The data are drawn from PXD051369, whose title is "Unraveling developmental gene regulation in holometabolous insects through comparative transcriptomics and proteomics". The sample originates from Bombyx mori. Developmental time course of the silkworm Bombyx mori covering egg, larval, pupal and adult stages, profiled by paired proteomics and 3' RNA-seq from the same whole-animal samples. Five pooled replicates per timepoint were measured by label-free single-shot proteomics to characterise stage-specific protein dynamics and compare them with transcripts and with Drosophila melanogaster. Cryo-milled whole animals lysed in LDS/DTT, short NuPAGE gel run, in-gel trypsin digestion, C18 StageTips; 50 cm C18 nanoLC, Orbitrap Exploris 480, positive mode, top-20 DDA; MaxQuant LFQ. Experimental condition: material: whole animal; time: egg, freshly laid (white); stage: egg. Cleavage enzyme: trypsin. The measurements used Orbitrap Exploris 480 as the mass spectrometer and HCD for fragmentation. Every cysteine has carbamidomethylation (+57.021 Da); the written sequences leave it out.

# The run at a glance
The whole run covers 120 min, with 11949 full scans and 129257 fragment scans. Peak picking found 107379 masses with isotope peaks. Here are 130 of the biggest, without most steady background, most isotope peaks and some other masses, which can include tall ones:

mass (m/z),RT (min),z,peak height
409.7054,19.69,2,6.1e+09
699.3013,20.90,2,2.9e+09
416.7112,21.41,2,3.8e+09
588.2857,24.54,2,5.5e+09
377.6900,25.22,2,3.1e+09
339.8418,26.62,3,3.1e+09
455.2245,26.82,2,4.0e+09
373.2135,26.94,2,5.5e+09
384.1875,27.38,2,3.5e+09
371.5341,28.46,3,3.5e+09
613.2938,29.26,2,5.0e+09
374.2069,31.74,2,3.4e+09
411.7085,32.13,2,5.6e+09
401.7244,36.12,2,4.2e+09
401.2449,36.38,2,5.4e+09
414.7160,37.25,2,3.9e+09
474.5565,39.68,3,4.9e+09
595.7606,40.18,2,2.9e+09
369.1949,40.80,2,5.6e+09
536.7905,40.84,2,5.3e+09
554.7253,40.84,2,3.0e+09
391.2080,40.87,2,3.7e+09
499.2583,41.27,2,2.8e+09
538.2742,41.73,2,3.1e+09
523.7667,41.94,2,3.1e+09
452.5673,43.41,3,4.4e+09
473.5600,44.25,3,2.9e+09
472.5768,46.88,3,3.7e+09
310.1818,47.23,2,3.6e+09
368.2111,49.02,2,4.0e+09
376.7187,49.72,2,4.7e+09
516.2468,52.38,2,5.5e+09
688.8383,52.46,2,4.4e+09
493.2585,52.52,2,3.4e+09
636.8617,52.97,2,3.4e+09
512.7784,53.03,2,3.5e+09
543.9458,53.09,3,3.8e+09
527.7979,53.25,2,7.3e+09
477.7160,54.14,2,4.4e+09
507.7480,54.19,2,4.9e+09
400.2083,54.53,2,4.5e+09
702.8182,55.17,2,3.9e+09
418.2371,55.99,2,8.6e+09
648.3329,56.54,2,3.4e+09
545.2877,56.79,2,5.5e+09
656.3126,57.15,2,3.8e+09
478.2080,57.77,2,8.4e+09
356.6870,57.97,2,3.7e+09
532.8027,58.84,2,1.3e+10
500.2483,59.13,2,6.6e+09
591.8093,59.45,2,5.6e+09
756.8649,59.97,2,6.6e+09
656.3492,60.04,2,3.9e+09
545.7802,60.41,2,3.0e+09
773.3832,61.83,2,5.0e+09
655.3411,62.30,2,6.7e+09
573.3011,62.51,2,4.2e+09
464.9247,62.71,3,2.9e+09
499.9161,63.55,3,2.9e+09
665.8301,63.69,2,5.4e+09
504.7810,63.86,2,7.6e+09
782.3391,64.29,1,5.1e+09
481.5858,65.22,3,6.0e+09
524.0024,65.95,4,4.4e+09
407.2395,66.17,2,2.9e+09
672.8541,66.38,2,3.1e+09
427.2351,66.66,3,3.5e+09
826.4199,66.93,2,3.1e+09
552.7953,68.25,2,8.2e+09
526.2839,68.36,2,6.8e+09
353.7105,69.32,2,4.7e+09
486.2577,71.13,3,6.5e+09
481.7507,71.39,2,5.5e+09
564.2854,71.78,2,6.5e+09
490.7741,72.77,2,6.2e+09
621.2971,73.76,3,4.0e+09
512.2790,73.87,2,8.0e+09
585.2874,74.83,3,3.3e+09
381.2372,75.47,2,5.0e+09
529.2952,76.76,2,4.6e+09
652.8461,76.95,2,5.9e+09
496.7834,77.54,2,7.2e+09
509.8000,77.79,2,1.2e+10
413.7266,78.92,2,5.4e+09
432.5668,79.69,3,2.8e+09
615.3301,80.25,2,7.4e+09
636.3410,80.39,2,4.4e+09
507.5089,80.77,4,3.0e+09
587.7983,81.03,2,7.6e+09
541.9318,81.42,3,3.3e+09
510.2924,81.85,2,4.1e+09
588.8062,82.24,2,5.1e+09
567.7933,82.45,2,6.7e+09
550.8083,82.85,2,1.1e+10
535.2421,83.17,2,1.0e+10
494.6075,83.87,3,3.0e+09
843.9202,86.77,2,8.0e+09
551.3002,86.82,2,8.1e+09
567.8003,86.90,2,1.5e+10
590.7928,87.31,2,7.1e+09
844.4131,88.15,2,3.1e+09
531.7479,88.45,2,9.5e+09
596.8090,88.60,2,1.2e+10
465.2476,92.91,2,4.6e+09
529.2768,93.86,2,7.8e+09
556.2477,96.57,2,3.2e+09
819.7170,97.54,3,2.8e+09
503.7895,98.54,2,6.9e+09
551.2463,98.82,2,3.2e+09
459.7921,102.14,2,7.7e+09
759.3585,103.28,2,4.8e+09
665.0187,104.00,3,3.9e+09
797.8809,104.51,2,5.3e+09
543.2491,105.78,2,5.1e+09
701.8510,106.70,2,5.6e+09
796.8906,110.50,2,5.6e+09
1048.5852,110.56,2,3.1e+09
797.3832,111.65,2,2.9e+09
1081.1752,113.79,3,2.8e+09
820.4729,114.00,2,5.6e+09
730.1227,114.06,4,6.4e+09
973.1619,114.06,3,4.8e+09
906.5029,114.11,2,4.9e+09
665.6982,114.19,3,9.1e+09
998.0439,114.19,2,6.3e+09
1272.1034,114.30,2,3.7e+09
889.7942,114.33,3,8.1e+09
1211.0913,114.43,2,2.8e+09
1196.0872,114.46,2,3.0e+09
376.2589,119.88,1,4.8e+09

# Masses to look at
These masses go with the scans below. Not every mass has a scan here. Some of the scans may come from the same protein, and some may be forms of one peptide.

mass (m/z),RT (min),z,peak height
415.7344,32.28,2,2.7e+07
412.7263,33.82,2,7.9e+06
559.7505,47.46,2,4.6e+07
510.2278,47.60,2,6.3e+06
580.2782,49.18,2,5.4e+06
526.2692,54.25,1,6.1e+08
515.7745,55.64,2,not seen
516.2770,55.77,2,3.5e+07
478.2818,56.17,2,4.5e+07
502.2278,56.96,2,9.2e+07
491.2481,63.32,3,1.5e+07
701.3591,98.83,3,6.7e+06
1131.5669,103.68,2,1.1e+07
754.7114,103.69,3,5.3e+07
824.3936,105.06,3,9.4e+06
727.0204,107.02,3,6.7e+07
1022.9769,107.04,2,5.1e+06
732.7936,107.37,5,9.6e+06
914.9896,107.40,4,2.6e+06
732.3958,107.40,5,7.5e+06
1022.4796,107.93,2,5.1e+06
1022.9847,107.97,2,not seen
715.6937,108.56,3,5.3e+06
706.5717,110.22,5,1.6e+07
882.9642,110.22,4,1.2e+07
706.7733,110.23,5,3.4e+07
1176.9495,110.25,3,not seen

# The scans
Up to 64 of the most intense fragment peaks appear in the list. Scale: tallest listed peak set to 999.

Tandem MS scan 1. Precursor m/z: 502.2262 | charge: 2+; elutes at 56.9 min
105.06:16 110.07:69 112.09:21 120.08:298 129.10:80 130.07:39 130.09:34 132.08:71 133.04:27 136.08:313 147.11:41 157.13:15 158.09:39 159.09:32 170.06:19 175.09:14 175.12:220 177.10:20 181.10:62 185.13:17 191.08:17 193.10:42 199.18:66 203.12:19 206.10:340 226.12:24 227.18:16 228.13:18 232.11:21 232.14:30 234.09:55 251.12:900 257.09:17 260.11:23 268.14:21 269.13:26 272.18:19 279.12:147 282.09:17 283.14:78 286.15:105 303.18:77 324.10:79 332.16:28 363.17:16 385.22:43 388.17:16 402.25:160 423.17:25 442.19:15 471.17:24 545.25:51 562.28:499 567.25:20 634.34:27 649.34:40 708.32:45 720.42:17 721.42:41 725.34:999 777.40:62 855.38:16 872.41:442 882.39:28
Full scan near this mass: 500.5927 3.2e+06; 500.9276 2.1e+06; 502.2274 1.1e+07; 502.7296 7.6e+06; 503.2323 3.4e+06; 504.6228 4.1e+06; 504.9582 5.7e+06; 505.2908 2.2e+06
Explained peaks: 112.09 = imm. R-NH3 | 120.08 = imm. F | 133.04 = imm. C(cam) | 136.08 = imm. Y | 158.09 = y1-NH3 | 175.12 = y1 | 228.13 = internal VQ | 232.11 = internal CV-CO | 251.12 = a2 | 260.11 = internal CV | 279.12 = b2 | 286.15 = y2-NH3 | 303.18 = y2 | 324.10 = internal YC | 363.17 = y5(2+) | 385.22 = y3-NH3 | 388.17 = internal CVQ | 402.25 = y3 | 423.17 = internal YCV | 471.17 = internal FYC | 545.25 = y4-NH3 | 562.28 = y4 | 708.32 = y5-NH3 | 725.34 = y5 | 855.38 = y6-NH3 | 872.41 = y6
Call: MFYCVQR
Confidence in the match: 99%
Source protein: EGF-like domain-containing protein (692651, A0A8R2R6E2)

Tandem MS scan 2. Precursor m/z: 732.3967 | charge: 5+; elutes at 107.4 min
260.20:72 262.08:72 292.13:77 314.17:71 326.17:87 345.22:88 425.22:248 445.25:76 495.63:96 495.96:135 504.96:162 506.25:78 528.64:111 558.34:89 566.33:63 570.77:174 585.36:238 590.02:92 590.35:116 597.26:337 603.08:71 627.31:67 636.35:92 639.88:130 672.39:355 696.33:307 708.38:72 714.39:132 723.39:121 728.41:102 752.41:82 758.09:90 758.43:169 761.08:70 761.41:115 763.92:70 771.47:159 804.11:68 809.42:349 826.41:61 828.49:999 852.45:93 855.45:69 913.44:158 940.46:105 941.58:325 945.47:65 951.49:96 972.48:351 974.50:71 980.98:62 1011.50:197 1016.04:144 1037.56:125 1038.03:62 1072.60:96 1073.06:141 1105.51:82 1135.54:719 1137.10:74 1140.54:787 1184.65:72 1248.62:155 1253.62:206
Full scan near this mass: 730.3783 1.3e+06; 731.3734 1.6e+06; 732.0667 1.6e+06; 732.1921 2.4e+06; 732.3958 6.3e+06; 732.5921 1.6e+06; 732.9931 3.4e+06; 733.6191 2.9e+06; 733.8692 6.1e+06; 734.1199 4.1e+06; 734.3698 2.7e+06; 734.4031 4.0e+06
Explained peaks: 425.22 = y3 | 504.96 = b13(3+) | 528.64 = b14(3+) | 566.33 = b15(3+) | 585.36 = b5 | 590.02 = b16(3+) | 590.35 = b16(3+) isotope | 597.26 = y5 | 639.88 = b11(2+) | 696.33 = y6 | 758.09 = b20(3+) | 758.43 = b20(3+) isotope | 809.42 = y7 | 945.47 = y15(2+) | 972.48 = y8 | 980.98 = y16(2+) | 1135.54 = y9 | 1248.62 = y10
Call: KILTERPQLQAPHALALFEDHIYYLVGDSYR at M+1
Confidence in the match: 90%
Source protein: EGF-like domain-containing protein (692651, A0A8R2R6E2)

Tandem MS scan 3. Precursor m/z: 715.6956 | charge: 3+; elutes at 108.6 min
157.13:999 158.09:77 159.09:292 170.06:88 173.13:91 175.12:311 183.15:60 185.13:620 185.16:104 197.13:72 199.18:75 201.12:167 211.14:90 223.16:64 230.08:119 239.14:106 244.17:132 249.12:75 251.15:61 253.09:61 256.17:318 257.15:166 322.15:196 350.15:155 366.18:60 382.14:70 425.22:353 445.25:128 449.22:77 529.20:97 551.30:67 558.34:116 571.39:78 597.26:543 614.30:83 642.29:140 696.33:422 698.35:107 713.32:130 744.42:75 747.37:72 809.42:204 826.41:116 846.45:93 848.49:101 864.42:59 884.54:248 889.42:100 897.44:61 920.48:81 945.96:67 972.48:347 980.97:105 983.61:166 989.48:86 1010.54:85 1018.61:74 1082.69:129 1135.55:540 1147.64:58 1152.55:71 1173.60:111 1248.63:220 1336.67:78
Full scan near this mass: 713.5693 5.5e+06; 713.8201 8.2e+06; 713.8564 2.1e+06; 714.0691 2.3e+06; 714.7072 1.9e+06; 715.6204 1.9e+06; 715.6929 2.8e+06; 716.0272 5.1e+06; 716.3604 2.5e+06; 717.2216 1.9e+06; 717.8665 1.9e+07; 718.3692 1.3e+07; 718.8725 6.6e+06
Explained peaks: 157.13 = a2 | 158.09 = y1-NH3 | 175.12 = y1 | 185.13 = b2 | 223.16 = internal HI-CO | 251.15 = internal HI | 253.09 = internal DH | 256.17 = b3 | 366.18 = internal DHI | 382.14 = internal EDH | 425.22 = y3 | 597.26 = y5 | 696.33 = y6 | 809.42 = y7 | 897.44 = b8 | 972.48 = y8 | 980.97 = y16(2+) | 1135.55 = y9 | 1173.60 = b10 | 1248.63 = y10 | 1336.67 = b11
Call: ALALFEDHIYYLVGDSYR
Confidence in the match: 99%
Source protein: EGF-like domain-containing protein (692651, A0A8R2R6E2)

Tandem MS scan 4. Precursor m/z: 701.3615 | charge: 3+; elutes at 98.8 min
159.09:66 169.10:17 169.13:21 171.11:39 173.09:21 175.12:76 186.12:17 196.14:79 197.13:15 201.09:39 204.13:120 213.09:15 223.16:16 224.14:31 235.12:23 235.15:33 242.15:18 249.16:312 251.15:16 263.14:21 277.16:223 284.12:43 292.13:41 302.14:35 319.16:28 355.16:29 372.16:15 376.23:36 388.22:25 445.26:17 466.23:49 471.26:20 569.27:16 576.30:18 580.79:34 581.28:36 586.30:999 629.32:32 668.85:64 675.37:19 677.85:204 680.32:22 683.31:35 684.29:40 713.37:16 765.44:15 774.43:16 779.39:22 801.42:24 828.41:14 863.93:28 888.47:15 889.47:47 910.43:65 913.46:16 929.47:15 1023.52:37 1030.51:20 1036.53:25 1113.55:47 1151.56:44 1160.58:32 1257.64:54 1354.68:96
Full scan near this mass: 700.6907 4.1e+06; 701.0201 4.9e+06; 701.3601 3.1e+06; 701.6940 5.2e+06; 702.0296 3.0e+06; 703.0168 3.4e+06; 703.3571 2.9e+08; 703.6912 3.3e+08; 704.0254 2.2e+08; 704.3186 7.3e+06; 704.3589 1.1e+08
Explained peaks: 169.10 = internal AP | 171.11 = internal VA | 173.09 = internal TA | 186.12 = y2-H2O | 201.09 = internal AE | 204.13 = y2 | 223.16 = internal HI-CO | 235.12 = internal PH | 235.15 = internal YV-CO | 249.16 = a2 | 251.15 = internal HI | 263.14 = internal YV | 277.16 = b2 | 302.14 = y3-NH3 | 319.16 = y3 | 376.23 = b3 | 466.23 = y4 | 576.30 = b5 | 580.79 = y10(2+) | 629.32 = y11(2+) | 668.85 = y12-H2O(2+) | 677.85 = y12(2+) | 680.32 = y6 | 713.37 = y13(2+) | 779.39 = y7 | 828.41 = y15(2+) | 863.93 = y16(2+) | 910.43 = y8 | 913.46 = y17(2+) | 1023.52 = y9 | 1160.58 = y10 | 1257.64 = y11 | 1354.68 = y12
Call: LYVAETAPPHIMVVDFDGK
Confidence in the match: 99%
Source protein: EGF-like domain-containing protein (692651, A0A8R2R6E2)

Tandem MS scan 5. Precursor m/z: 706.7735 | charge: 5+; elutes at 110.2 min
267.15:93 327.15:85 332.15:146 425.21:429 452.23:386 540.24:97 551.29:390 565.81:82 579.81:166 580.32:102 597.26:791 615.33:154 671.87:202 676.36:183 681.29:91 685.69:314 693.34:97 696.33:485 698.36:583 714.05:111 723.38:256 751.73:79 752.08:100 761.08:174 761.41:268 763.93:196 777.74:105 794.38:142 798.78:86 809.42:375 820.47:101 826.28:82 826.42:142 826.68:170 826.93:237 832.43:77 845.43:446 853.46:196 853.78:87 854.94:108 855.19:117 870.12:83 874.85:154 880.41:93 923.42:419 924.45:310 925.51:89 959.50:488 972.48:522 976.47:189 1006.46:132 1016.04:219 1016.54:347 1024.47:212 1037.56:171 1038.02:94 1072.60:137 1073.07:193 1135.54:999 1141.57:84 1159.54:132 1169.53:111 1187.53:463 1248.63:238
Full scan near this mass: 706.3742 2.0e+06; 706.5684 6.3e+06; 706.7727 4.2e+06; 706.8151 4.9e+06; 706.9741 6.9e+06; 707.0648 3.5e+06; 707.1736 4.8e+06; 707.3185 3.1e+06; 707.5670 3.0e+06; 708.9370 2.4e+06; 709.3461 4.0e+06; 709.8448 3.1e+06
Explained peaks: 425.21 = y3 | 540.24 = y4 | 597.26 = y5 | 693.34 = y11(2+) | 696.33 = y6 | 761.08 = b20(3+) | 761.41 = b20(3+) isotope | 798.78 = b21(3+) | 809.42 = y7 | 820.47 = b15(2+) | 880.41 = y14-NH3(2+) | 972.48 = y8 | 1072.60 = b19(2+) | 1135.54 = y9 | 1141.57 = y19(2+) | 1248.63 = y10
Call: ILTERPQLQAPHALALFEDHIYYLVGDSYR at M+1
Confidence in the match: 90%
Source protein: EGF-like domain-containing protein (692651, A0A8R2R6E2)

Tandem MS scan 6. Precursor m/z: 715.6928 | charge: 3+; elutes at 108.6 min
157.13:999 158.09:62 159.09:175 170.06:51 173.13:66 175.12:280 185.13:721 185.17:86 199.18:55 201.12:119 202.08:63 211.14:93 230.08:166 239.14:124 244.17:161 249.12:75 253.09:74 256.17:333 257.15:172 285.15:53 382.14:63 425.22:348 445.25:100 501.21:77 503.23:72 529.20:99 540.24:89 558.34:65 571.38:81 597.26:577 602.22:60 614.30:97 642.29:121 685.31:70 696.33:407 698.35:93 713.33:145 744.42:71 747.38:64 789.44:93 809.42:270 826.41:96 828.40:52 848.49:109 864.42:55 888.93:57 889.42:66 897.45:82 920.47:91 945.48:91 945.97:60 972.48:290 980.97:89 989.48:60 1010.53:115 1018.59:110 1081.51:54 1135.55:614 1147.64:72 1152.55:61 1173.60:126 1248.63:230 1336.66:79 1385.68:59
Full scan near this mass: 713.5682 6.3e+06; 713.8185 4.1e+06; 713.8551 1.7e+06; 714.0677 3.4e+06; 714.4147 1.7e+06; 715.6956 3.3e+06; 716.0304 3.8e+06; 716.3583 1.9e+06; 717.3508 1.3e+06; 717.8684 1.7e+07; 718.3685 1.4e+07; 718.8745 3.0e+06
Same precursor as scan 3 and at about the same time. Shared peaks include scan 3's y3, y5, y6, y7, y8, y9, y10 and y16(2+).
Explained peaks: 157.13 = a2 | 158.09 = y1-NH3 | 175.12 = y1 | 185.13 = b2 | 253.09 = internal DH | 256.17 = b3 | 382.14 = internal EDH | 425.22 = y3 | 529.20 = internal FEDH | 540.24 = y4 | 597.26 = y5 | 696.33 = y6 | 809.42 = y7 | 897.45 = b8 | 972.48 = y8 | 980.97 = y16(2+) | 1010.53 = b9 | 1135.55 = y9 | 1173.60 = b10 | 1248.63 = y10 | 1336.66 = b11 | 1385.68 = y11
Call: ALALFEDHIYYLVGDSYR
Confidence in the match: 99%
Source protein: EGF-like domain-containing protein (692651, A0A8R2R6E2)

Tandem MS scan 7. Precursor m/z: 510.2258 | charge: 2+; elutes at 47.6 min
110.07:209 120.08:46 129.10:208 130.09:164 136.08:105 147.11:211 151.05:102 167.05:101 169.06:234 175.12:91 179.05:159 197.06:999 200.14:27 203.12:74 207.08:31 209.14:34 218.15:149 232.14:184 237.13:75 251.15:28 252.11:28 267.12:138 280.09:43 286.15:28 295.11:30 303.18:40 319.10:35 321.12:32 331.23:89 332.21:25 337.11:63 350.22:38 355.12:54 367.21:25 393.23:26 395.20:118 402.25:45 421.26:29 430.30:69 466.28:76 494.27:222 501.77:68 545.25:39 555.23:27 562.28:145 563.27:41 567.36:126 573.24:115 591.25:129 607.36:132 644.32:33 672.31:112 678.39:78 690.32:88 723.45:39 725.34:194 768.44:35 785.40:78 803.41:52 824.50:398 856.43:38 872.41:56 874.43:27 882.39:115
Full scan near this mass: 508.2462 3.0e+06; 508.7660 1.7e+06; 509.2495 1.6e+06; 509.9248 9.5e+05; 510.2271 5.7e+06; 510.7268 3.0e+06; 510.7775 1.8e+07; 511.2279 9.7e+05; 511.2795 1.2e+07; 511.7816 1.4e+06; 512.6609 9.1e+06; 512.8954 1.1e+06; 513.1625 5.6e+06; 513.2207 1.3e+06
Compared with scan 1, the neutral mass is about 16.00 Da heavier. The peaks in common include scan 1's y1, y2, y3, y4, y5 and y6. Moved by the same mass: that scan's b2 to 295.11.
Explained peaks: 120.08 = imm. F | 136.08 = imm. Y | 175.12 = y1 | 267.12 = a2 | 286.15 = y2-NH3 | 295.11 = b2 | 303.18 = y2 | 402.25 = y3 | 545.25 = y4-NH3 | 562.28 = y4 | 725.34 = y5 | 872.41 = y6
Call: M[+15.9949]FYCVQR
Confidence in the match: 90%
Source protein: EGF-like domain-containing protein (692651, A0A8R2R6E2)

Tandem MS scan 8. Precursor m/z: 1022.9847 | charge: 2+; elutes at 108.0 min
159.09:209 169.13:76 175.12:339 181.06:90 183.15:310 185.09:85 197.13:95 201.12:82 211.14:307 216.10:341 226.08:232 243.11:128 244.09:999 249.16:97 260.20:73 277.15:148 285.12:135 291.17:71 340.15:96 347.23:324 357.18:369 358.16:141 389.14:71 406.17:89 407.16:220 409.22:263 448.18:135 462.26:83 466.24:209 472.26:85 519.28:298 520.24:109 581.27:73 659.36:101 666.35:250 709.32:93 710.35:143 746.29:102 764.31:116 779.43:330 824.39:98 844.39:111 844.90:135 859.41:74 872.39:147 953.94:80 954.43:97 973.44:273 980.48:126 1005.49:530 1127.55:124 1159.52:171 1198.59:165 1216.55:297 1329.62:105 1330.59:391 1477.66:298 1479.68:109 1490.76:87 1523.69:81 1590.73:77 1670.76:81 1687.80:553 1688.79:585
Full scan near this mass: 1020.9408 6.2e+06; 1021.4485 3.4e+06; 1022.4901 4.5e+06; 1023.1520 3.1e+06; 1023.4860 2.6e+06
Explained peaks: 159.09 = imm. W | 175.12 = y1 | 183.15 = internal LP-CO | 211.14 = internal LP | 216.10 = a2 | 226.08 = b2-H2O | 244.09 = b2 | 340.15 = b3-NH3 | 357.18 = b3 | 407.16 = internal YQD | 466.24 = y3 | 472.26 = internal PLFN | 581.27 = y4 | 709.32 = y5 | 844.39 = y13(2+) | 844.90 = y13(2+) isotope | 872.39 = y6 | 973.44 = y7 | 1159.52 = y8 | 1216.55 = y9 | 1330.59 = y10 | 1477.66 = y11 | 1590.73 = y12 | 1670.76 = y13-NH3 | 1687.80 = y13
Call: NELPLFNGWTYQDYQR at M+1
Confidence in the match: 99%
Source protein: EGF-like domain-containing protein (692651, A0A8R2R6E2)

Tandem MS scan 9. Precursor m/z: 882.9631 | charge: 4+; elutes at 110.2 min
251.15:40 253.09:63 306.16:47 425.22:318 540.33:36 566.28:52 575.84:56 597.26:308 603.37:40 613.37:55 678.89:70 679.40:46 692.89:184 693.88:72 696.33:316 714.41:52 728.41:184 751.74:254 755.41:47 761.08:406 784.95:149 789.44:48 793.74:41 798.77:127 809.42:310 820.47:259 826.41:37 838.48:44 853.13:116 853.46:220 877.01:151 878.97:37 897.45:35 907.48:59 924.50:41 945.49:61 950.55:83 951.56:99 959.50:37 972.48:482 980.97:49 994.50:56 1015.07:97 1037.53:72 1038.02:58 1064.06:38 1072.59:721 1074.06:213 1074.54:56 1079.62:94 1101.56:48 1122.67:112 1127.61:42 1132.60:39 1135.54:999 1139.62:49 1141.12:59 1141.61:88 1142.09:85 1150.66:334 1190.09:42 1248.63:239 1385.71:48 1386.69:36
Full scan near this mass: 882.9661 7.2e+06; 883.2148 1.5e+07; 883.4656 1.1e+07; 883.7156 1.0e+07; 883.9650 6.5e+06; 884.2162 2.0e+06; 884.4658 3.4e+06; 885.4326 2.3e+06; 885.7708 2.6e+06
Compared with scan 3, this peptide measures about 1383.76 Da heavier. Recurring here: scan 3's y3, y5, y6, y7, y8, y9, y10 and y16(2+).
Explained peaks: 251.15 = internal HI | 253.09 = internal DH | 306.16 = internal APH | 425.22 = y3 | 575.84 = b10(2+) | 597.26 = y5 | 613.37 = b5 | 692.89 = b12(2+) | 696.33 = y6 | 728.41 = b13(2+) | 761.08 = b20(3+) | 784.95 = b14(2+) | 793.74 = y20(3+) | 798.77 = b21(3+) | 809.42 = y7 | 820.47 = b15(2+) | 838.48 = b7 | 853.13 = b22(3+) | 877.01 = b16(2+) | 907.48 = b23(3+) | 950.55 = b17(2+) | 951.56 = b8 | 972.48 = y8 | 980.97 = y16(2+) | 1015.07 = b18(2+) | 1037.53 = y17(2+) | 1064.06 = b19-NH3(2+) | 1072.59 = b19(2+) | 1079.62 = b9 | 1101.56 = y28(3+) | 1122.67 = a10 | 1132.60 = b20-NH3(2+) | 1135.54 = y9 | 1141.12 = b20(2+) | 1150.66 = b10 | 1190.09 = y20(2+) | 1248.63 = y10
Call: ILTERPQLQAPHALALFEDHIYYLVGDSYR
Confidence in the match: 99%
Source protein: EGF-like domain-containing protein (692651, A0A8R2R6E2)

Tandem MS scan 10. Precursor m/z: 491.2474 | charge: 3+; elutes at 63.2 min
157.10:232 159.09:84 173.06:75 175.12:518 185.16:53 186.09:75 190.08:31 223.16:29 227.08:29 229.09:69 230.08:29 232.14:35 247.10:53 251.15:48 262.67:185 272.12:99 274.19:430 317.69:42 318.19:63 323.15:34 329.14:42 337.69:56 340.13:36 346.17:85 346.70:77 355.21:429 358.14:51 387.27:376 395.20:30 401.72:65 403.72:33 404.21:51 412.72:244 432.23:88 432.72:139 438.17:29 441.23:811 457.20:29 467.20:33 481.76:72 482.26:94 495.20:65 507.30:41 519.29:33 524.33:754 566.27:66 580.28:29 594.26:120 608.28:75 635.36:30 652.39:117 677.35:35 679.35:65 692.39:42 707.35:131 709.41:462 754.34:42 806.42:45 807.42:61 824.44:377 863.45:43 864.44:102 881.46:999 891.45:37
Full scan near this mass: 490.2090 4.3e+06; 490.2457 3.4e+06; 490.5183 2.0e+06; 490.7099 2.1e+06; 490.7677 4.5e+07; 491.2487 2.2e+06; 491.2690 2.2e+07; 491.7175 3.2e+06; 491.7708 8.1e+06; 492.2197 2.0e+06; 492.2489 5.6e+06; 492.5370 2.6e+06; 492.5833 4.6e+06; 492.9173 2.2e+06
Explained peaks: 159.09 = imm. W | 175.12 = y1 | 232.14 = y2 | 432.23 = y8(2+) | 481.76 = y9(2+) | 519.29 = y5 | 677.35 = y7 | 863.45 = y8
Call: GHESVVWSASLSGR
Confidence in the match: 90%
Source protein: EGF-like domain-containing protein (692651, A0A8R2R6E2)

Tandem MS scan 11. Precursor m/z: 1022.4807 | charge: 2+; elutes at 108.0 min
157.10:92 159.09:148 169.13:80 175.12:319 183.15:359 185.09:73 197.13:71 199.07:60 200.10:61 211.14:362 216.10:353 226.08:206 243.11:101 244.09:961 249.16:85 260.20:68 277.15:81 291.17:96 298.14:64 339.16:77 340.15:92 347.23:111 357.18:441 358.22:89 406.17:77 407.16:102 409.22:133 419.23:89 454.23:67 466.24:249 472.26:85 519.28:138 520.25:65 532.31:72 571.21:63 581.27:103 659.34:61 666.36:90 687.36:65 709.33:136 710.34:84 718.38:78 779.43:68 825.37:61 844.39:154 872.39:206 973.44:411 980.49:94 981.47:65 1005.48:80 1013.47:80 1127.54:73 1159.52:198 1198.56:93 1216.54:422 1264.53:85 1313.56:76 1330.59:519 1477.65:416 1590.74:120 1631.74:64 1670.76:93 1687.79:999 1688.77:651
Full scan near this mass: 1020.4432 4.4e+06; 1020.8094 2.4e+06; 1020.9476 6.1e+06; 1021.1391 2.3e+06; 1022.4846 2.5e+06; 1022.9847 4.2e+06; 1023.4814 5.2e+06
Explained peaks: 159.09 = imm. W | 175.12 = y1 | 183.15 = internal LP-CO | 211.14 = internal LP | 216.10 = a2 | 226.08 = b2-H2O | 244.09 = b2 | 339.16 = b3-H2O | 340.15 = b3-NH3 | 357.18 = b3 | 407.16 = internal YQD | 454.23 = b4 | 466.24 = y3 | 472.26 = internal PLFN | 581.27 = y4 | 709.33 = y5 | 844.39 = y13(2+) | 872.39 = y6 | 973.44 = y7 | 1013.47 = p-H2O(2+) | 1159.52 = y8 | 1216.54 = y9 | 1313.56 = y10-NH3 | 1330.59 = y10 | 1477.65 = y11 | 1590.74 = y12 | 1670.76 = y13-NH3 | 1687.79 = y13
Call: NELPLFNGWTYQDYQR
Confidence in the match: 99%
Source protein: EGF-like domain-containing protein (692651, A0A8R2R6E2)

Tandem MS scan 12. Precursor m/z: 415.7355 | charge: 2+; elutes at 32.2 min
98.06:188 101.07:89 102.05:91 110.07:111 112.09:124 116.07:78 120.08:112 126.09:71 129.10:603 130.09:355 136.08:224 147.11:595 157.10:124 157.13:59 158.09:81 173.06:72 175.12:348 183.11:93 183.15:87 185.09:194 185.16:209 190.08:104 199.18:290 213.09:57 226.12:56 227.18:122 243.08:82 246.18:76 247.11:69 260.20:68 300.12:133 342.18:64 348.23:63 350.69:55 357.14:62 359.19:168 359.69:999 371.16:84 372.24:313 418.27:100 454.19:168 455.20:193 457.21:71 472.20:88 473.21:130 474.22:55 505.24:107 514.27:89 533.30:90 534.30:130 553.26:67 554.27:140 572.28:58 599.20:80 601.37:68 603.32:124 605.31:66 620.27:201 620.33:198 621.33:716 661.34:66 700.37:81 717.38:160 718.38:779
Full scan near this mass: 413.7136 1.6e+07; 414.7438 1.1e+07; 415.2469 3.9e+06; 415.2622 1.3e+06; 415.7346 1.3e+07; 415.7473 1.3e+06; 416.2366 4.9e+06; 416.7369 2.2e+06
Explained peaks: 129.10 = y1-H2O | 130.09 = y1-NH3 | 147.11 = y1 | 183.15 = a2 | 246.18 = y2 | 359.19 = y7(2+) | 418.27 = y4 | 533.30 = y5 | 620.33 = y6 | 717.38 = y7
Call: IPSDATVK
Confidence in the match: 99%
Source protein: EGF-like domain-containing protein (692651, A0A8R2R6E2)

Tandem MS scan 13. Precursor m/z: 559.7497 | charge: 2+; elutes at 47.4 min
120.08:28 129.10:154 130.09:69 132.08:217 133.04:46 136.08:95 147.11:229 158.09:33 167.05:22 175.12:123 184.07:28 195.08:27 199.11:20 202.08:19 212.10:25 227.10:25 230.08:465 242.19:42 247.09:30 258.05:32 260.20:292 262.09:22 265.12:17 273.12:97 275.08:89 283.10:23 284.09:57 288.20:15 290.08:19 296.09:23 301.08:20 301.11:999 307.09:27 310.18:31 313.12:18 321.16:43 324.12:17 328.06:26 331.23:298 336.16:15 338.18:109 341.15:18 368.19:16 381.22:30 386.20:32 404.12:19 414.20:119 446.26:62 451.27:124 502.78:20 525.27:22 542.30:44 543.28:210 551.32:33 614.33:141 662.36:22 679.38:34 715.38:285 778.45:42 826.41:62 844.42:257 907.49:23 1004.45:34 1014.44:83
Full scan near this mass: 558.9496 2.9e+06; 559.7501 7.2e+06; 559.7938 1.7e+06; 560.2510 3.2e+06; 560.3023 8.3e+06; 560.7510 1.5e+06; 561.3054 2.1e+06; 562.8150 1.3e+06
Explained peaks: 133.04 = imm. C(cam) | 136.08 = imm. Y | 158.09 = y1-NH3 | 175.12 = y1 | 247.09 = a2 | 258.05 = b2-NH3 | 275.08 = b2 | 321.16 = y2-NH3 | 338.18 = y2 | 404.12 = b3 | 414.20 = y6-NH3(2+) | 451.27 = y3 | 614.33 = y4 | 715.38 = y5 | 826.41 = y6-H2O | 844.42 = y6 | 1004.45 = y7
Call: NCETYIYR
Confidence in the match: 99%
Source protein: EGF-like domain-containing protein (692651, A0A8R2R6E2)
Further peaks fit a co-eluting peptide: NPEVQAVAYK (2+), giving 147.11 = y1 | 212.10 = b2 | 310.18 = y2 | 341.15 = b3 | 551.32 = y5 | 679.38 = y6 | 778.45 = y7 | 907.49 = y8

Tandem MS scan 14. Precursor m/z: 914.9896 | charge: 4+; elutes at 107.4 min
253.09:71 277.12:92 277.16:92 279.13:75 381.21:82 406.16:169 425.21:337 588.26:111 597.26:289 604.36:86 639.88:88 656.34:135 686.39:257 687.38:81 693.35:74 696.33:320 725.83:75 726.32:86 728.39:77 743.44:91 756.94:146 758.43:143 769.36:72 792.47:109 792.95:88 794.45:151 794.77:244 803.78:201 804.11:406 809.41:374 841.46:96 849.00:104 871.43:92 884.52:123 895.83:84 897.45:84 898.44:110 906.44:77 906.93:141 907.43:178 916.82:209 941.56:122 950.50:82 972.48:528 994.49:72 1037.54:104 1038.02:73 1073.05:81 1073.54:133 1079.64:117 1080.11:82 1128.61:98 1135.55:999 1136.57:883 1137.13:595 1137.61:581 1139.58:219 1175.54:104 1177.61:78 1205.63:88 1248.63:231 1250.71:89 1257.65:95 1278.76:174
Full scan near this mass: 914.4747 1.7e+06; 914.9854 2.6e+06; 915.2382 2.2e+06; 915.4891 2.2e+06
Against scan 9, this peptide measures about 128.11 Da heavier. Recurring here: scan 9's y3, y5, y6, y7, y8, y9, y10 and y17(2+). Shifted by that mass, divided by the ion's charge: scan 9's b8 to 1079.64 (b9 here), b10 to 1278.76 (b11 here), b10(2+) to 639.88 (b11(2+) here), b12(2+) to 756.94 (b13(2+) here), b13(2+) to 792.47 (b14(2+) here).
Explained peaks: 253.09 = internal DH | 277.12 = internal FE | 277.16 = internal IY | 425.21 = y3 | 597.26 = y5 | 604.36 = b10(2+) | 639.88 = b11(2+) | 693.35 = y11(2+) | 696.33 = y6 | 756.94 = b13(2+) | 792.47 = b14(2+) | 803.78 = b21(3+) | 804.11 = b21(3+) isotope | 809.41 = y7 | 841.46 = b22(3+) | 849.00 = b15(2+) | 884.52 = b16(2+) | 895.83 = b23(3+) | 972.48 = y8 | 1037.54 = y17(2+) | 1073.05 = y18(2+) | 1079.64 = b9 | 1135.55 = y9 | 1248.63 = y10 | 1278.76 = b11
Call: KILTERPQLQAPHALALFEDHIYYLVGDSYR
Confidence in the match: 99%
Source protein: EGF-like domain-containing protein (692651, A0A8R2R6E2)

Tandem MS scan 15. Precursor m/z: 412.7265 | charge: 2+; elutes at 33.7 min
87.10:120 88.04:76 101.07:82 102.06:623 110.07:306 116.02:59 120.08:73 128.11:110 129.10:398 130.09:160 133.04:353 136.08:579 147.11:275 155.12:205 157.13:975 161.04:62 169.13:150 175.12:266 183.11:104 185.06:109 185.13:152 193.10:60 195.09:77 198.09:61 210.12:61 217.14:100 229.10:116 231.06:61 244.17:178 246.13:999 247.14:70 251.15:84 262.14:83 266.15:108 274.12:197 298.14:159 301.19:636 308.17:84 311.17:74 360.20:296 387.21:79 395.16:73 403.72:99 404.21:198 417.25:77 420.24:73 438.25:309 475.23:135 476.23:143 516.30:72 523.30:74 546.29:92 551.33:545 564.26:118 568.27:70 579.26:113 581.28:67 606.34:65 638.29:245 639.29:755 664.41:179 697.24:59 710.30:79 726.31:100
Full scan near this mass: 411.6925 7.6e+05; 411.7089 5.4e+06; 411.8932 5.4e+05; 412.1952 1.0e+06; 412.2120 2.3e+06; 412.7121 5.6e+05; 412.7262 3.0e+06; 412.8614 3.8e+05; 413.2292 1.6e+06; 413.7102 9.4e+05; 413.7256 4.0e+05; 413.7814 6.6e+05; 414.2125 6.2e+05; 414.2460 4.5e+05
Explained peaks: 110.07 = imm. H | 129.10 = y1-H2O | 130.09 = y1-NH3 | 133.04 = a1 | 147.11 = y1 | 244.17 = y2 | 246.13 = a2 | 274.12 = b2 | 301.19 = y3 | 308.17 = internal LHG | 387.21 = b3 | 403.72 = p-H2O(2+) | 404.21 = p-NH3(2+) | 420.24 = y4-H2O | 438.25 = y4 | 551.33 = y5 | 581.28 = b5 | 664.41 = y6
Call: CLLHGPK
Confidence in the match: 99%
Source protein: EGF-like domain-containing protein (692651, A0A8R2R6E2)

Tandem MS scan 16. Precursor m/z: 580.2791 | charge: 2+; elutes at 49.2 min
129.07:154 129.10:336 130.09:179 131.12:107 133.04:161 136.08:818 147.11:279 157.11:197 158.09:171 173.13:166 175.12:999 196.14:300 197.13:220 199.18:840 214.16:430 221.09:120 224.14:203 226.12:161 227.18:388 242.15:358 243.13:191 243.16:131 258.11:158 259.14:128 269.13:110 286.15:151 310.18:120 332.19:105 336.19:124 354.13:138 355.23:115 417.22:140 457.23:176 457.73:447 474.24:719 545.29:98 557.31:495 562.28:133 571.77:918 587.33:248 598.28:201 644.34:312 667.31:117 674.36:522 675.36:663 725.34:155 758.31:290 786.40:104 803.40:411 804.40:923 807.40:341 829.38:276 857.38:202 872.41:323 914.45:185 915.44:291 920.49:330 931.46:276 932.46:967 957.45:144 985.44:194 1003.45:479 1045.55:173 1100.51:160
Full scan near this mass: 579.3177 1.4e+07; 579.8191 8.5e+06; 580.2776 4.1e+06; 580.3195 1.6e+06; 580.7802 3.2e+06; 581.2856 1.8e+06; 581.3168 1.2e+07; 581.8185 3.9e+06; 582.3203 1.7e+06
Compared with scan 1, the neutral mass is about 156.11 Da heavier. Recurring here: scan 1's y1, y4, y5 and y6.
Explained peaks: 133.04 = imm. C(cam) | 136.08 = imm. Y | 157.11 = y1-H2O | 158.09 = y1-NH3 | 175.12 = y1 | 286.15 = y2-NH3 | 562.28 = y4 | 571.77 = p-NH3(2+) | 598.28 = b4 | 725.34 = y5 | 758.31 = b5 | 829.38 = a6 | 857.38 = b6 | 872.41 = y6 | 957.45 = a7 | 985.44 = b7 | 1003.45 = y7
Call: RMFYCVQR
Confidence in the match: 99%
Source protein: EGF-like domain-containing protein (692651, A0A8R2R6E2)
Further peaks fit a co-eluting peptide: ILQESLGGNAR (2+), giving 227.18 = b2 | 355.23 = b3 | 417.22 = y4 | 474.24 = y5 | 587.33 = y6 | 674.36 = y7 | 803.40 = y8 | 931.46 = y9

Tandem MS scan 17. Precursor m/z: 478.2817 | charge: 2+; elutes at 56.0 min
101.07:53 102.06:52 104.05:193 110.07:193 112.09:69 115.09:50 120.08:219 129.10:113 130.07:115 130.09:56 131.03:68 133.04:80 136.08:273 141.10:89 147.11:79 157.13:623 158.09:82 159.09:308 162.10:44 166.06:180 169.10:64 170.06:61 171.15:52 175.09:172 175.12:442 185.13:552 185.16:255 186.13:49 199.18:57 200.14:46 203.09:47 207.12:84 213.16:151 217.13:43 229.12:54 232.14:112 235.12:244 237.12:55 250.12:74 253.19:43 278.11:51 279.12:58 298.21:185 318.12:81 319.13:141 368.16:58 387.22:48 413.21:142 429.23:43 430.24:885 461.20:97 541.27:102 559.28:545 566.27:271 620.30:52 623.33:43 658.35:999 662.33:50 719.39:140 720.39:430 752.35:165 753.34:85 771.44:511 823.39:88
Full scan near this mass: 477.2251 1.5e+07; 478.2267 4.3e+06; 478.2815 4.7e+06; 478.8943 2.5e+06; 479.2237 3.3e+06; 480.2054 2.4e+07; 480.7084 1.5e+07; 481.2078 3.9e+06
Explained peaks: 102.06 = imm. E | 112.09 = imm. R-NH3 | 141.10 = internal PA-CO | 157.13 = a2 | 158.09 = y1-NH3 | 169.10 = internal PA | 175.12 = y1 | 185.13 = b2 | 185.16 = internal IV-CO | 213.16 = internal IV | 229.12 = internal VE | 298.21 = b3 | 413.21 = y4-NH3 | 430.24 = y4 | 541.27 = y5-H2O | 559.28 = y5 | 658.35 = y6 | 771.44 = y7
Call: ALIVEPASR
Confidence in the match: 99%
Source protein: EGF-like domain-containing protein (692651, A0A8R2R6E2)

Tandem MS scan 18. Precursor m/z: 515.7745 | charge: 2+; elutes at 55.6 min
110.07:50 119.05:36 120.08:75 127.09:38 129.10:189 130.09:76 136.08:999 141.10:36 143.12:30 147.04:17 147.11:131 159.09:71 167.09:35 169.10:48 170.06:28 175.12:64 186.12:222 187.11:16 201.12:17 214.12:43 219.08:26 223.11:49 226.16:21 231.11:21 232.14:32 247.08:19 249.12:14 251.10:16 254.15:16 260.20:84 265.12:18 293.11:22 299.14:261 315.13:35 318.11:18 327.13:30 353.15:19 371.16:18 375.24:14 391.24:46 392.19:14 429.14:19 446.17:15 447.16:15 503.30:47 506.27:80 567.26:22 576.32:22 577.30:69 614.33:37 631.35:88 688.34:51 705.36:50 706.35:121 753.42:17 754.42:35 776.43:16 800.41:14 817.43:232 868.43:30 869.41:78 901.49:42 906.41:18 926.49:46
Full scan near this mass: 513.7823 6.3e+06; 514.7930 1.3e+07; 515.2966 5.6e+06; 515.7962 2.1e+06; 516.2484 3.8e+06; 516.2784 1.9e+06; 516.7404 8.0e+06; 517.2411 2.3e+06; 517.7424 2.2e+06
Explained peaks: 159.09 = imm. W | 175.12 = y1 | 186.12 = a2 | 214.12 = b2 | 503.30 = y4 | 614.33 = y5-NH3 | 631.35 = y5 | 800.41 = y6-NH3 | 817.43 = y6
Call: NVWQQSIR
Confidence in the match: 99%
Source protein: EGF-like domain-containing protein (692651, A0A8R2R6E2)
Further peaks fit a co-eluting peptide: YYEANMIK (2+), giving 147.11 = y1 | 260.20 = y2 | 327.13 = b2 | 391.24 = y3 | 576.32 = y5 | 705.36 = y6 | 868.43 = y7

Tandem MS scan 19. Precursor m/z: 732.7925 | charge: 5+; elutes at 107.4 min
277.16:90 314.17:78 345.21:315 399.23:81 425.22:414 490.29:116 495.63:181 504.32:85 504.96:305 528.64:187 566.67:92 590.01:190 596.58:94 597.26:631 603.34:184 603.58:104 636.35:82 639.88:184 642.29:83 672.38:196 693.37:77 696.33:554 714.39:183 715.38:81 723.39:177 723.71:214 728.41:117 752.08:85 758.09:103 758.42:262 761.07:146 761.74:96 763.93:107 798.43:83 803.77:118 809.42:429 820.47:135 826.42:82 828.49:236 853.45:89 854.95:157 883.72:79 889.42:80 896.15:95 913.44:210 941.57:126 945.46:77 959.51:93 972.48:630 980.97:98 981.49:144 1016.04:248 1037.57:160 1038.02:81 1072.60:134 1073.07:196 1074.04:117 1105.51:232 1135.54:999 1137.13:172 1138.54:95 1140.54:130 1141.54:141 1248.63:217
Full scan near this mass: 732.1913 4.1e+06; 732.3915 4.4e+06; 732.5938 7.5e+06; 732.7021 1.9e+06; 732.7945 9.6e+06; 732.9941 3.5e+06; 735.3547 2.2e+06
Explained peaks: 277.16 = internal IY | 425.22 = y3 | 504.96 = b13(3+) | 528.64 = b14(3+) | 590.01 = b16(3+) | 597.26 = y5 | 639.88 = b11(2+) | 696.33 = y6 | 758.09 = b20(3+) | 758.42 = b20(3+) isotope | 803.77 = b21(3+) | 809.42 = y7 | 945.46 = y15(2+) | 972.48 = y8 | 980.97 = y16(2+) | 1135.54 = y9 | 1248.63 = y10
Call: KILTERPQLQAPHALALFEDHIYYLVGDSYR at M+3
Confidence in the match: 90%
Source protein: EGF-like domain-containing protein (692651, A0A8R2R6E2)

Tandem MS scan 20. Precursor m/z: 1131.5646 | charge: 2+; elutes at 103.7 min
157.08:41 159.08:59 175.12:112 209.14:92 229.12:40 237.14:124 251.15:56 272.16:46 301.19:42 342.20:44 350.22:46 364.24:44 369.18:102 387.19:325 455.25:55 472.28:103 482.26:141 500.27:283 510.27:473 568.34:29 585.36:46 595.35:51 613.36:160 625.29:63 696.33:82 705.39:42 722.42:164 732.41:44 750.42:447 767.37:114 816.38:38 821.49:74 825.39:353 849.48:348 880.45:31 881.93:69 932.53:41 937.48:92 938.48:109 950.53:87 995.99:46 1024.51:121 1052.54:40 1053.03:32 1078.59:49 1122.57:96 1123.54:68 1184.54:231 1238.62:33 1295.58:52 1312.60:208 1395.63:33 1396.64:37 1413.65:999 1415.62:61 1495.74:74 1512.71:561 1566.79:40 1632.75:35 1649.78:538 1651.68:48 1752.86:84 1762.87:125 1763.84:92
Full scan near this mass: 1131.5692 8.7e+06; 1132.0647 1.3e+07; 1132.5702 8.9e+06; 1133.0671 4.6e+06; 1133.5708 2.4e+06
Explained peaks: 159.08 = b2 | 175.12 = y1 | 209.14 = internal HV-CO | 229.12 = internal LD | 237.14 = internal HV | 251.15 = internal LH | 272.16 = b3 | 342.20 = internal LDL | 350.22 = internal LHV | 364.24 = internal LLH | 369.18 = b4-H2O | 387.19 = b4 | 472.28 = a5 | 482.26 = b5-H2O | 500.27 = b5 | 510.27 = y4 | 585.36 = a6 | 595.35 = b6-H2O | 613.36 = b6 | 625.29 = y5 | 696.33 = y6 | 722.42 = a7 | 732.41 = b7-H2O | 750.42 = b7 | 767.37 = y7 | 816.38 = y15-H2O(2+) | 821.49 = a8 | 825.39 = y15(2+) | 849.48 = b8 | 880.45 = y8 | 881.93 = y16(2+) | 932.53 = b9-H2O | 937.48 = y9 | 938.48 = y17(2+) | 950.53 = b9 | 995.99 = y18(2+) | 1024.51 = y10 | 1052.54 = y19(2+) | 1078.59 = b10 | 1122.57 = p-H2O(2+) | 1184.54 = y11 | 1238.62 = b11 | 1295.58 = y12-NH3 | 1312.60 = y12 | 1395.63 = y13-H2O | 1396.64 = y13-H2O isotope | 1413.65 = y13 | 1512.71 = y14 | 1566.79 = b15 | 1632.75 = y15-NH3 | 1649.78 = y15 | 1752.86 = b17 | 1762.87 = y16
Call: SALDLLHVTQCSGLAADSFTR
Confidence in the match: 99%
Source protein: EGF-like domain-containing protein (692651, A0A8R2R6E2)

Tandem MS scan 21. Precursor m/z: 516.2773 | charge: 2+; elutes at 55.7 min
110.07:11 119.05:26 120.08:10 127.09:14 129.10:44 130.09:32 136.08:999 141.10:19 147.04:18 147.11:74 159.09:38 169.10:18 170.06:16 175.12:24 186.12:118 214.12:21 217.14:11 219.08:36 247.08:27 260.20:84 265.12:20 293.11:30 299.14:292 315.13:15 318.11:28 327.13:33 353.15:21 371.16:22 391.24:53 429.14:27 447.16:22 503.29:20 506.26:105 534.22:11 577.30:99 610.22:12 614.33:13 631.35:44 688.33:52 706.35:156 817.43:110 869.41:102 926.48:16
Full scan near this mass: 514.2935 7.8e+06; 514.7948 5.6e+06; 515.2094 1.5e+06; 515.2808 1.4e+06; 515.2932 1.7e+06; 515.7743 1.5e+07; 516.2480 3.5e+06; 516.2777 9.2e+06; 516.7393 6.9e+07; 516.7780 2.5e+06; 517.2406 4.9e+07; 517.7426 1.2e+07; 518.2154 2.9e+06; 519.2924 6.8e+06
Explained peaks: 159.09 = imm. W | 175.12 = y1 | 186.12 = a2 | 214.12 = b2 | 503.29 = y4 | 614.33 = y5-NH3 | 631.35 = y5 | 817.43 = y6
Call: NVWQQSIR at M+1
Confidence in the match: 75%
Lower-ranked matches: something unlisted (confidence 25%)
Source protein: EGF-like domain-containing protein (692651, A0A8R2R6E2), if the peptide is right

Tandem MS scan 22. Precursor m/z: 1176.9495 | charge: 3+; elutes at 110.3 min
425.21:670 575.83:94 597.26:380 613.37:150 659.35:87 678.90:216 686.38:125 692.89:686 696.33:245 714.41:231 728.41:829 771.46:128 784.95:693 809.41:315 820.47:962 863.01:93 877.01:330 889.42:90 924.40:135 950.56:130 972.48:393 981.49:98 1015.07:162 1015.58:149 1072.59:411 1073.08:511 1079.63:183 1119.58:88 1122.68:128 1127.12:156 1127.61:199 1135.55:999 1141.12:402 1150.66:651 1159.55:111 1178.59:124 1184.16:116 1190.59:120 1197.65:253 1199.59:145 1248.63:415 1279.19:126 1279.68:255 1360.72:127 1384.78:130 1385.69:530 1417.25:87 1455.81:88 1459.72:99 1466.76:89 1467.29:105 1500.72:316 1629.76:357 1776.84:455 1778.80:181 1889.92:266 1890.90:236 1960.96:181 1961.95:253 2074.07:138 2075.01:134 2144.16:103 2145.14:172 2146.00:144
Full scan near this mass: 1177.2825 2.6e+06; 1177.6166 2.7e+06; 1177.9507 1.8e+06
The same neutral mass as scan 9, in a different charge state and at about the same time. Recurring here: scan 9's b20(2+), y3, y5, y6, y7, y8, y9 and y10.
Explained peaks: 425.21 = y3 | 575.83 = b10(2+) | 597.26 = y5 | 613.37 = b5 | 692.89 = b12(2+) | 696.33 = y6 | 728.41 = b13(2+) | 784.95 = b14(2+) | 809.41 = y7 | 820.47 = b15(2+) | 877.01 = b16(2+) | 950.56 = b17(2+) | 972.48 = y8 | 1015.07 = b18(2+) | 1072.59 = b19(2+) | 1079.63 = b9 | 1135.55 = y9 | 1141.12 = b20(2+) | 1150.66 = b10 | 1197.65 = b21(2+) | 1248.63 = y10 | 1279.19 = b22(2+) | 1279.68 = b22(2+) isotope | 1360.72 = b23(2+) | 1384.78 = b12 | 1385.69 = y11 | 1417.25 = b24(2+) | 1455.81 = b13 | 1500.72 = y12 | 1629.76 = y13 | 1776.84 = y14 | 1889.92 = y15 | 1960.96 = y16 | 2144.16 = b19
Call: ILTERPQLQAPHALALFEDHIYYLVGDSYR
Confidence in the match: 99%
Source protein: EGF-like domain-containing protein (692651, A0A8R2R6E2)

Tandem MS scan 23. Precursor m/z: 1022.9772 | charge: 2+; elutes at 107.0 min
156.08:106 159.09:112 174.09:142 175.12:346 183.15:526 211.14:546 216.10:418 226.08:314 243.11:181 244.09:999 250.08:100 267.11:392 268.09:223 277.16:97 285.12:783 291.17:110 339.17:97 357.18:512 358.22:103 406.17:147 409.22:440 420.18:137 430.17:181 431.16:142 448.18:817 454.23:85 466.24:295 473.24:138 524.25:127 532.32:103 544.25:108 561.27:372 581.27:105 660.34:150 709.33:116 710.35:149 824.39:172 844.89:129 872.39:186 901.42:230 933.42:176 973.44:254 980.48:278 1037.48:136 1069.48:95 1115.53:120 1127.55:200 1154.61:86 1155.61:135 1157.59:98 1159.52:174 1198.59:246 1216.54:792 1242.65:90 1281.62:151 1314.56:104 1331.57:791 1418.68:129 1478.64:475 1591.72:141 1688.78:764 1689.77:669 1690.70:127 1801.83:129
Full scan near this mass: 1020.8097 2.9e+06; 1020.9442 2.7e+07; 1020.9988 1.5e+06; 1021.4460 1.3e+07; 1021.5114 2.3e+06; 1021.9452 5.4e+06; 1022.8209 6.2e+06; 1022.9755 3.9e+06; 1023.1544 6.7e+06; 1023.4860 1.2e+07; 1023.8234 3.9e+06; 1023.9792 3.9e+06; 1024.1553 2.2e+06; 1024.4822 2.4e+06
Against scan 11, this peptide measures about 0.99 Da heavier. Recurring here: scan 11's y1, y3, y4, y5, y6, y7, y8 and y9. Shifted by that mass, divided by the ion's charge: scan 11's y10 to 1331.57, y11 to 1478.64, y12 to 1591.72, y13 to 1688.78, y13(2+) to 844.89.
Explained peaks: 159.09 = imm. W | 175.12 = y1 | 183.15 = internal LP-CO | 211.14 = internal LP | 216.10 = a2 | 226.08 = b2-H2O | 244.09 = b2 | 339.17 = b3-H2O | 357.18 = b3 | 454.23 = b4 | 466.24 = y3 | 473.24 = internal PLFN[+0.9840] | 581.27 = y4 | 709.33 = y5 | 844.89 = y13(2+) | 872.39 = y6 | 973.44 = y7 | 1159.52 = y8 | 1216.54 = y9 | 1331.57 = y10 | 1478.64 = y11 | 1591.72 = y12 | 1688.78 = y13
Call: NELPLFN[+0.9840]GWTYQDYQR
Confidence in the match: 99%
Source protein: EGF-like domain-containing protein (692651, A0A8R2R6E2)

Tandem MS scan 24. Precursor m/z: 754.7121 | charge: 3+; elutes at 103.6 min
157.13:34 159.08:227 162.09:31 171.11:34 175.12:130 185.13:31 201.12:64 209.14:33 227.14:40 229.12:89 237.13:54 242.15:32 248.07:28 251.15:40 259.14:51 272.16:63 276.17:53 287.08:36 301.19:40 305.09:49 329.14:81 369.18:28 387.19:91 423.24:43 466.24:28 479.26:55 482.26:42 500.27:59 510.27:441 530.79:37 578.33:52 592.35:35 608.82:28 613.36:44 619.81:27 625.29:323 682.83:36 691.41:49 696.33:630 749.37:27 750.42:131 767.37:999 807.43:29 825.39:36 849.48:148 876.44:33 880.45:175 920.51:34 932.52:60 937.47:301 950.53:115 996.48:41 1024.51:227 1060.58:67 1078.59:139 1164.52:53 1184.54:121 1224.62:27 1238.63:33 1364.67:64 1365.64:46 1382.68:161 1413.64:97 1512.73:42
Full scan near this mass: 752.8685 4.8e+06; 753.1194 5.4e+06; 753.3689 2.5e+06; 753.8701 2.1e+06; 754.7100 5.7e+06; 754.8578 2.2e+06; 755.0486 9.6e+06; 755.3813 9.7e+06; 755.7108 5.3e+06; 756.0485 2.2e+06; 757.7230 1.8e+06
The same neutral mass as scan 20, at another charge and at about the same time. Shared peaks include scan 20's y7, y8, y9, y10, y11, y13, y14 and y15(2+).
Explained peaks: 157.13 = internal AL-CO | 159.08 = b2 | 171.11 = internal GL | 175.12 = y1 | 185.13 = internal AL | 201.12 = internal VT | 209.14 = internal HV-CO | 229.12 = internal LD | 237.13 = internal HV | 242.15 = internal GLA | 248.07 = internal CS | 251.15 = internal LH | 259.14 = y2-NH3 | 272.16 = b3 | 276.17 = y2 | 287.08 = internal CSG-H2O | 305.09 = internal CSG | 369.18 = b4-H2O | 387.19 = b4 | 423.24 = y3 | 466.24 = internal HVTQ | 479.26 = internal DLLH | 482.26 = b5-H2O | 500.27 = b5 | 510.27 = y4 | 530.79 = b10-H2O(2+) | 613.36 = b6 | 619.81 = b11(2+) | 625.29 = y5 | 682.83 = b13-H2O(2+) | 696.33 = y6 | 749.37 = y7-H2O | 750.42 = b7 | 767.37 = y7 | 825.39 = y15(2+) | 849.48 = b8 | 880.45 = y8 | 932.52 = b9-H2O | 937.47 = y9 | 950.53 = b9 | 1024.51 = y10 | 1060.58 = b10-H2O | 1078.59 = b10 | 1184.54 = y11 | 1238.63 = b11 | 1364.67 = b13-H2O | 1365.64 = b13-NH3 | 1382.68 = b13 | 1413.64 = y13 | 1512.73 = y14
Call: SALDLLHVTQCSGLAADSFTR
Confidence in the match: 99%
Source protein: EGF-like domain-containing protein (692651, A0A8R2R6E2)

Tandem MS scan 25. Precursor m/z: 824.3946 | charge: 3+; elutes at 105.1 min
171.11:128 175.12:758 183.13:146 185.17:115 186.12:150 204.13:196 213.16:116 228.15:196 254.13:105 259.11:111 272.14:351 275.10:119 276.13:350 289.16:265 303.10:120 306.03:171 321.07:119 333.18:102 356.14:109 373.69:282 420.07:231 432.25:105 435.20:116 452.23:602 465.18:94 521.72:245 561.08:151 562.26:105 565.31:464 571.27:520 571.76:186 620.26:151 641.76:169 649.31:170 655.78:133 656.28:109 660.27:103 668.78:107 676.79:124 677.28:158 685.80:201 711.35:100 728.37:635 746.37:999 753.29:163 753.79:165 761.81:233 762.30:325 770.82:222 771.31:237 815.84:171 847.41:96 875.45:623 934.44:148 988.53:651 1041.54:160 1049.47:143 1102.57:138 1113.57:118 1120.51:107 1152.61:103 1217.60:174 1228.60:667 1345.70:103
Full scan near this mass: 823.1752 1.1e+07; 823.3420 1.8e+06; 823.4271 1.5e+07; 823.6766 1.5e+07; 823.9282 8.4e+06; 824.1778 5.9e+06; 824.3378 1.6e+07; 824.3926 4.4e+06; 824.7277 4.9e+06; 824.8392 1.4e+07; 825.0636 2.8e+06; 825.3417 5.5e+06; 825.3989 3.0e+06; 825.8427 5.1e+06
Explained peaks: 171.11 = b2 | 175.12 = y1 | 373.69 = y7(2+) | 649.31 = y6 | 746.37 = y7 | 847.41 = y8 | 934.44 = y9 | 1041.54 = b10 | 1049.47 = y10 | 1120.51 = y11
Call: VAVDWVTGNVYFADSTPGASCVR
Confidence in the match: 90%
Source protein: EGF-like domain-containing protein (692651, A0A8R2R6E2)

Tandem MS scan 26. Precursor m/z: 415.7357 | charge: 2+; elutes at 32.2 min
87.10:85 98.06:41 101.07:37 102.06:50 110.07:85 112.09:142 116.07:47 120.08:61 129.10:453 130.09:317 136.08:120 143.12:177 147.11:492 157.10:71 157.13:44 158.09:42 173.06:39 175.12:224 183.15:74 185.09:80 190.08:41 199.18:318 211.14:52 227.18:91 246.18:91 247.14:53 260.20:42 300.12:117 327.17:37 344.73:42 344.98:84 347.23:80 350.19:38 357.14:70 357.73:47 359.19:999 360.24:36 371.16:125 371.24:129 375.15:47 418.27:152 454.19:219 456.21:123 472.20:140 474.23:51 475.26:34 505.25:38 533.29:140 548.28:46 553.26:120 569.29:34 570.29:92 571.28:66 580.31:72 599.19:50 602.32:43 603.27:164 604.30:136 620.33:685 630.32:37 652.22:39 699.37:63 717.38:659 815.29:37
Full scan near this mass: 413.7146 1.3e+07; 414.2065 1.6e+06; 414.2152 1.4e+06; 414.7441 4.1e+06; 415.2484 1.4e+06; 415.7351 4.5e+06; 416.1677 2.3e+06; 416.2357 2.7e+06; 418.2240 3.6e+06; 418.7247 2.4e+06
Same precursor as scan 12 and at about the same time. The peaks in common include that scan's y1, y2, y4, y5, y6, y7 and y7(2+).
Explained peaks: 129.10 = y1-H2O | 130.09 = y1-NH3 | 147.11 = y1 | 157.10 = internal PS-CO | 183.15 = a2 | 185.09 = internal PS | 211.14 = b2 | 246.18 = y2 | 300.12 = internal PSD | 347.23 = y3 | 350.19 = y7-H2O(2+) | 359.19 = y7(2+) | 371.16 = internal PSDA | 375.15 = internal SDAT | 418.27 = y4 | 472.20 = internal PSDAT | 533.29 = y5 | 602.32 = y6-H2O | 620.33 = y6 | 699.37 = y7-H2O | 717.38 = y7
Call: IPSDATVK
Confidence in the match: 99%
Source protein: EGF-like domain-containing protein (692651, A0A8R2R6E2)

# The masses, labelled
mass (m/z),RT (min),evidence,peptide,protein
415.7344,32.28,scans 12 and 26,IPSDATVK,EGF-like domain-containing protein (A0A8R2R6E2)
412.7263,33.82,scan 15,CLLHGPK,EGF-like domain-containing protein (A0A8R2R6E2)
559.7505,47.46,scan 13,NCETYIYR,EGF-like domain-containing protein (A0A8R2R6E2)
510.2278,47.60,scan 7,M[+15.9949]FYCVQR,EGF-like domain-containing protein (A0A8R2R6E2)
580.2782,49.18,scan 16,RMFYCVQR,EGF-like domain-containing protein (A0A8R2R6E2)
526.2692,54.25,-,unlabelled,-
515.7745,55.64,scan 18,NVWQQSIR,EGF-like domain-containing protein (A0A8R2R6E2)
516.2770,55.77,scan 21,NVWQQSIR at M+1 (uncertain),"EGF-like domain-containing protein (A0A8R2R6E2), if the peptide is right"
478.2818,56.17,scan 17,ALIVEPASR,EGF-like domain-containing protein (A0A8R2R6E2)
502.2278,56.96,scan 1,MFYCVQR,EGF-like domain-containing protein (A0A8R2R6E2)
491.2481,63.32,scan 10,GHESVVWSASLSGR,EGF-like domain-containing protein (A0A8R2R6E2)
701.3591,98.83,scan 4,LYVAETAPPHIMVVDFDGK,EGF-like domain-containing protein (A0A8R2R6E2)
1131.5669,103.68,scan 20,SALDLLHVTQCSGLAADSFTR,EGF-like domain-containing protein (A0A8R2R6E2)
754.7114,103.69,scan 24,SALDLLHVTQCSGLAADSFTR,EGF-like domain-containing protein (A0A8R2R6E2)
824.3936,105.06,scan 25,VAVDWVTGNVYFADSTPGASCVR,EGF-like domain-containing protein (A0A8R2R6E2)
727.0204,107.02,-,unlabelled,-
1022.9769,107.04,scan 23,NELPLFN[+0.9840]GWTYQDYQR,EGF-like domain-containing protein (A0A8R2R6E2)
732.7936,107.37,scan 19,KILTERPQLQAPHALALFEDHIYYLVGDSYR at M+3,EGF-like domain-containing protein (A0A8R2R6E2)
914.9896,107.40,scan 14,KILTERPQLQAPHALALFEDHIYYLVGDSYR,EGF-like domain-containing protein (A0A8R2R6E2)
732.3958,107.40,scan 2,KILTERPQLQAPHALALFEDHIYYLVGDSYR at M+1,EGF-like domain-containing protein (A0A8R2R6E2)
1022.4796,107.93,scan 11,NELPLFNGWTYQDYQR,EGF-like domain-containing protein (A0A8R2R6E2)
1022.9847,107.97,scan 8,NELPLFNGWTYQDYQR at M+1,EGF-like domain-containing protein (A0A8R2R6E2)
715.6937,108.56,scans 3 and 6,ALALFEDHIYYLVGDSYR,EGF-like domain-containing protein (A0A8R2R6E2)
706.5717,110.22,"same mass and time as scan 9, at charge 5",ILTERPQLQAPHALALFEDHIYYLVGDSYR,EGF-like domain-containing protein (A0A8R2R6E2)
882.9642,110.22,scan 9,ILTERPQLQAPHALALFEDHIYYLVGDSYR,EGF-like domain-containing protein (A0A8R2R6E2)
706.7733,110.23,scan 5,ILTERPQLQAPHALALFEDHIYYLVGDSYR at M+1,EGF-like domain-containing protein (A0A8R2R6E2)
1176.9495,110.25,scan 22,ILTERPQLQAPHALALFEDHIYYLVGDSYR,EGF-like domain-containing protein (A0A8R2R6E2)

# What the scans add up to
- Scans 1, 2, 3, 4, 5, 6, 7, 8, 9, 10, 11, 12, 13, 14, 15, 16, 17, 18, 19, 20, 22, 23, 24, 25 and 26: 15 peptides of EGF-like domain-containing protein (692651, A0A8R2R6E2). These scans cover residues 1830-1852, 1867-1926, 1928-1946, 1950-1980, 1984-1998, 2057-2072 and 2155-2162 of its 2208 residues. Scan 21 may belong here too.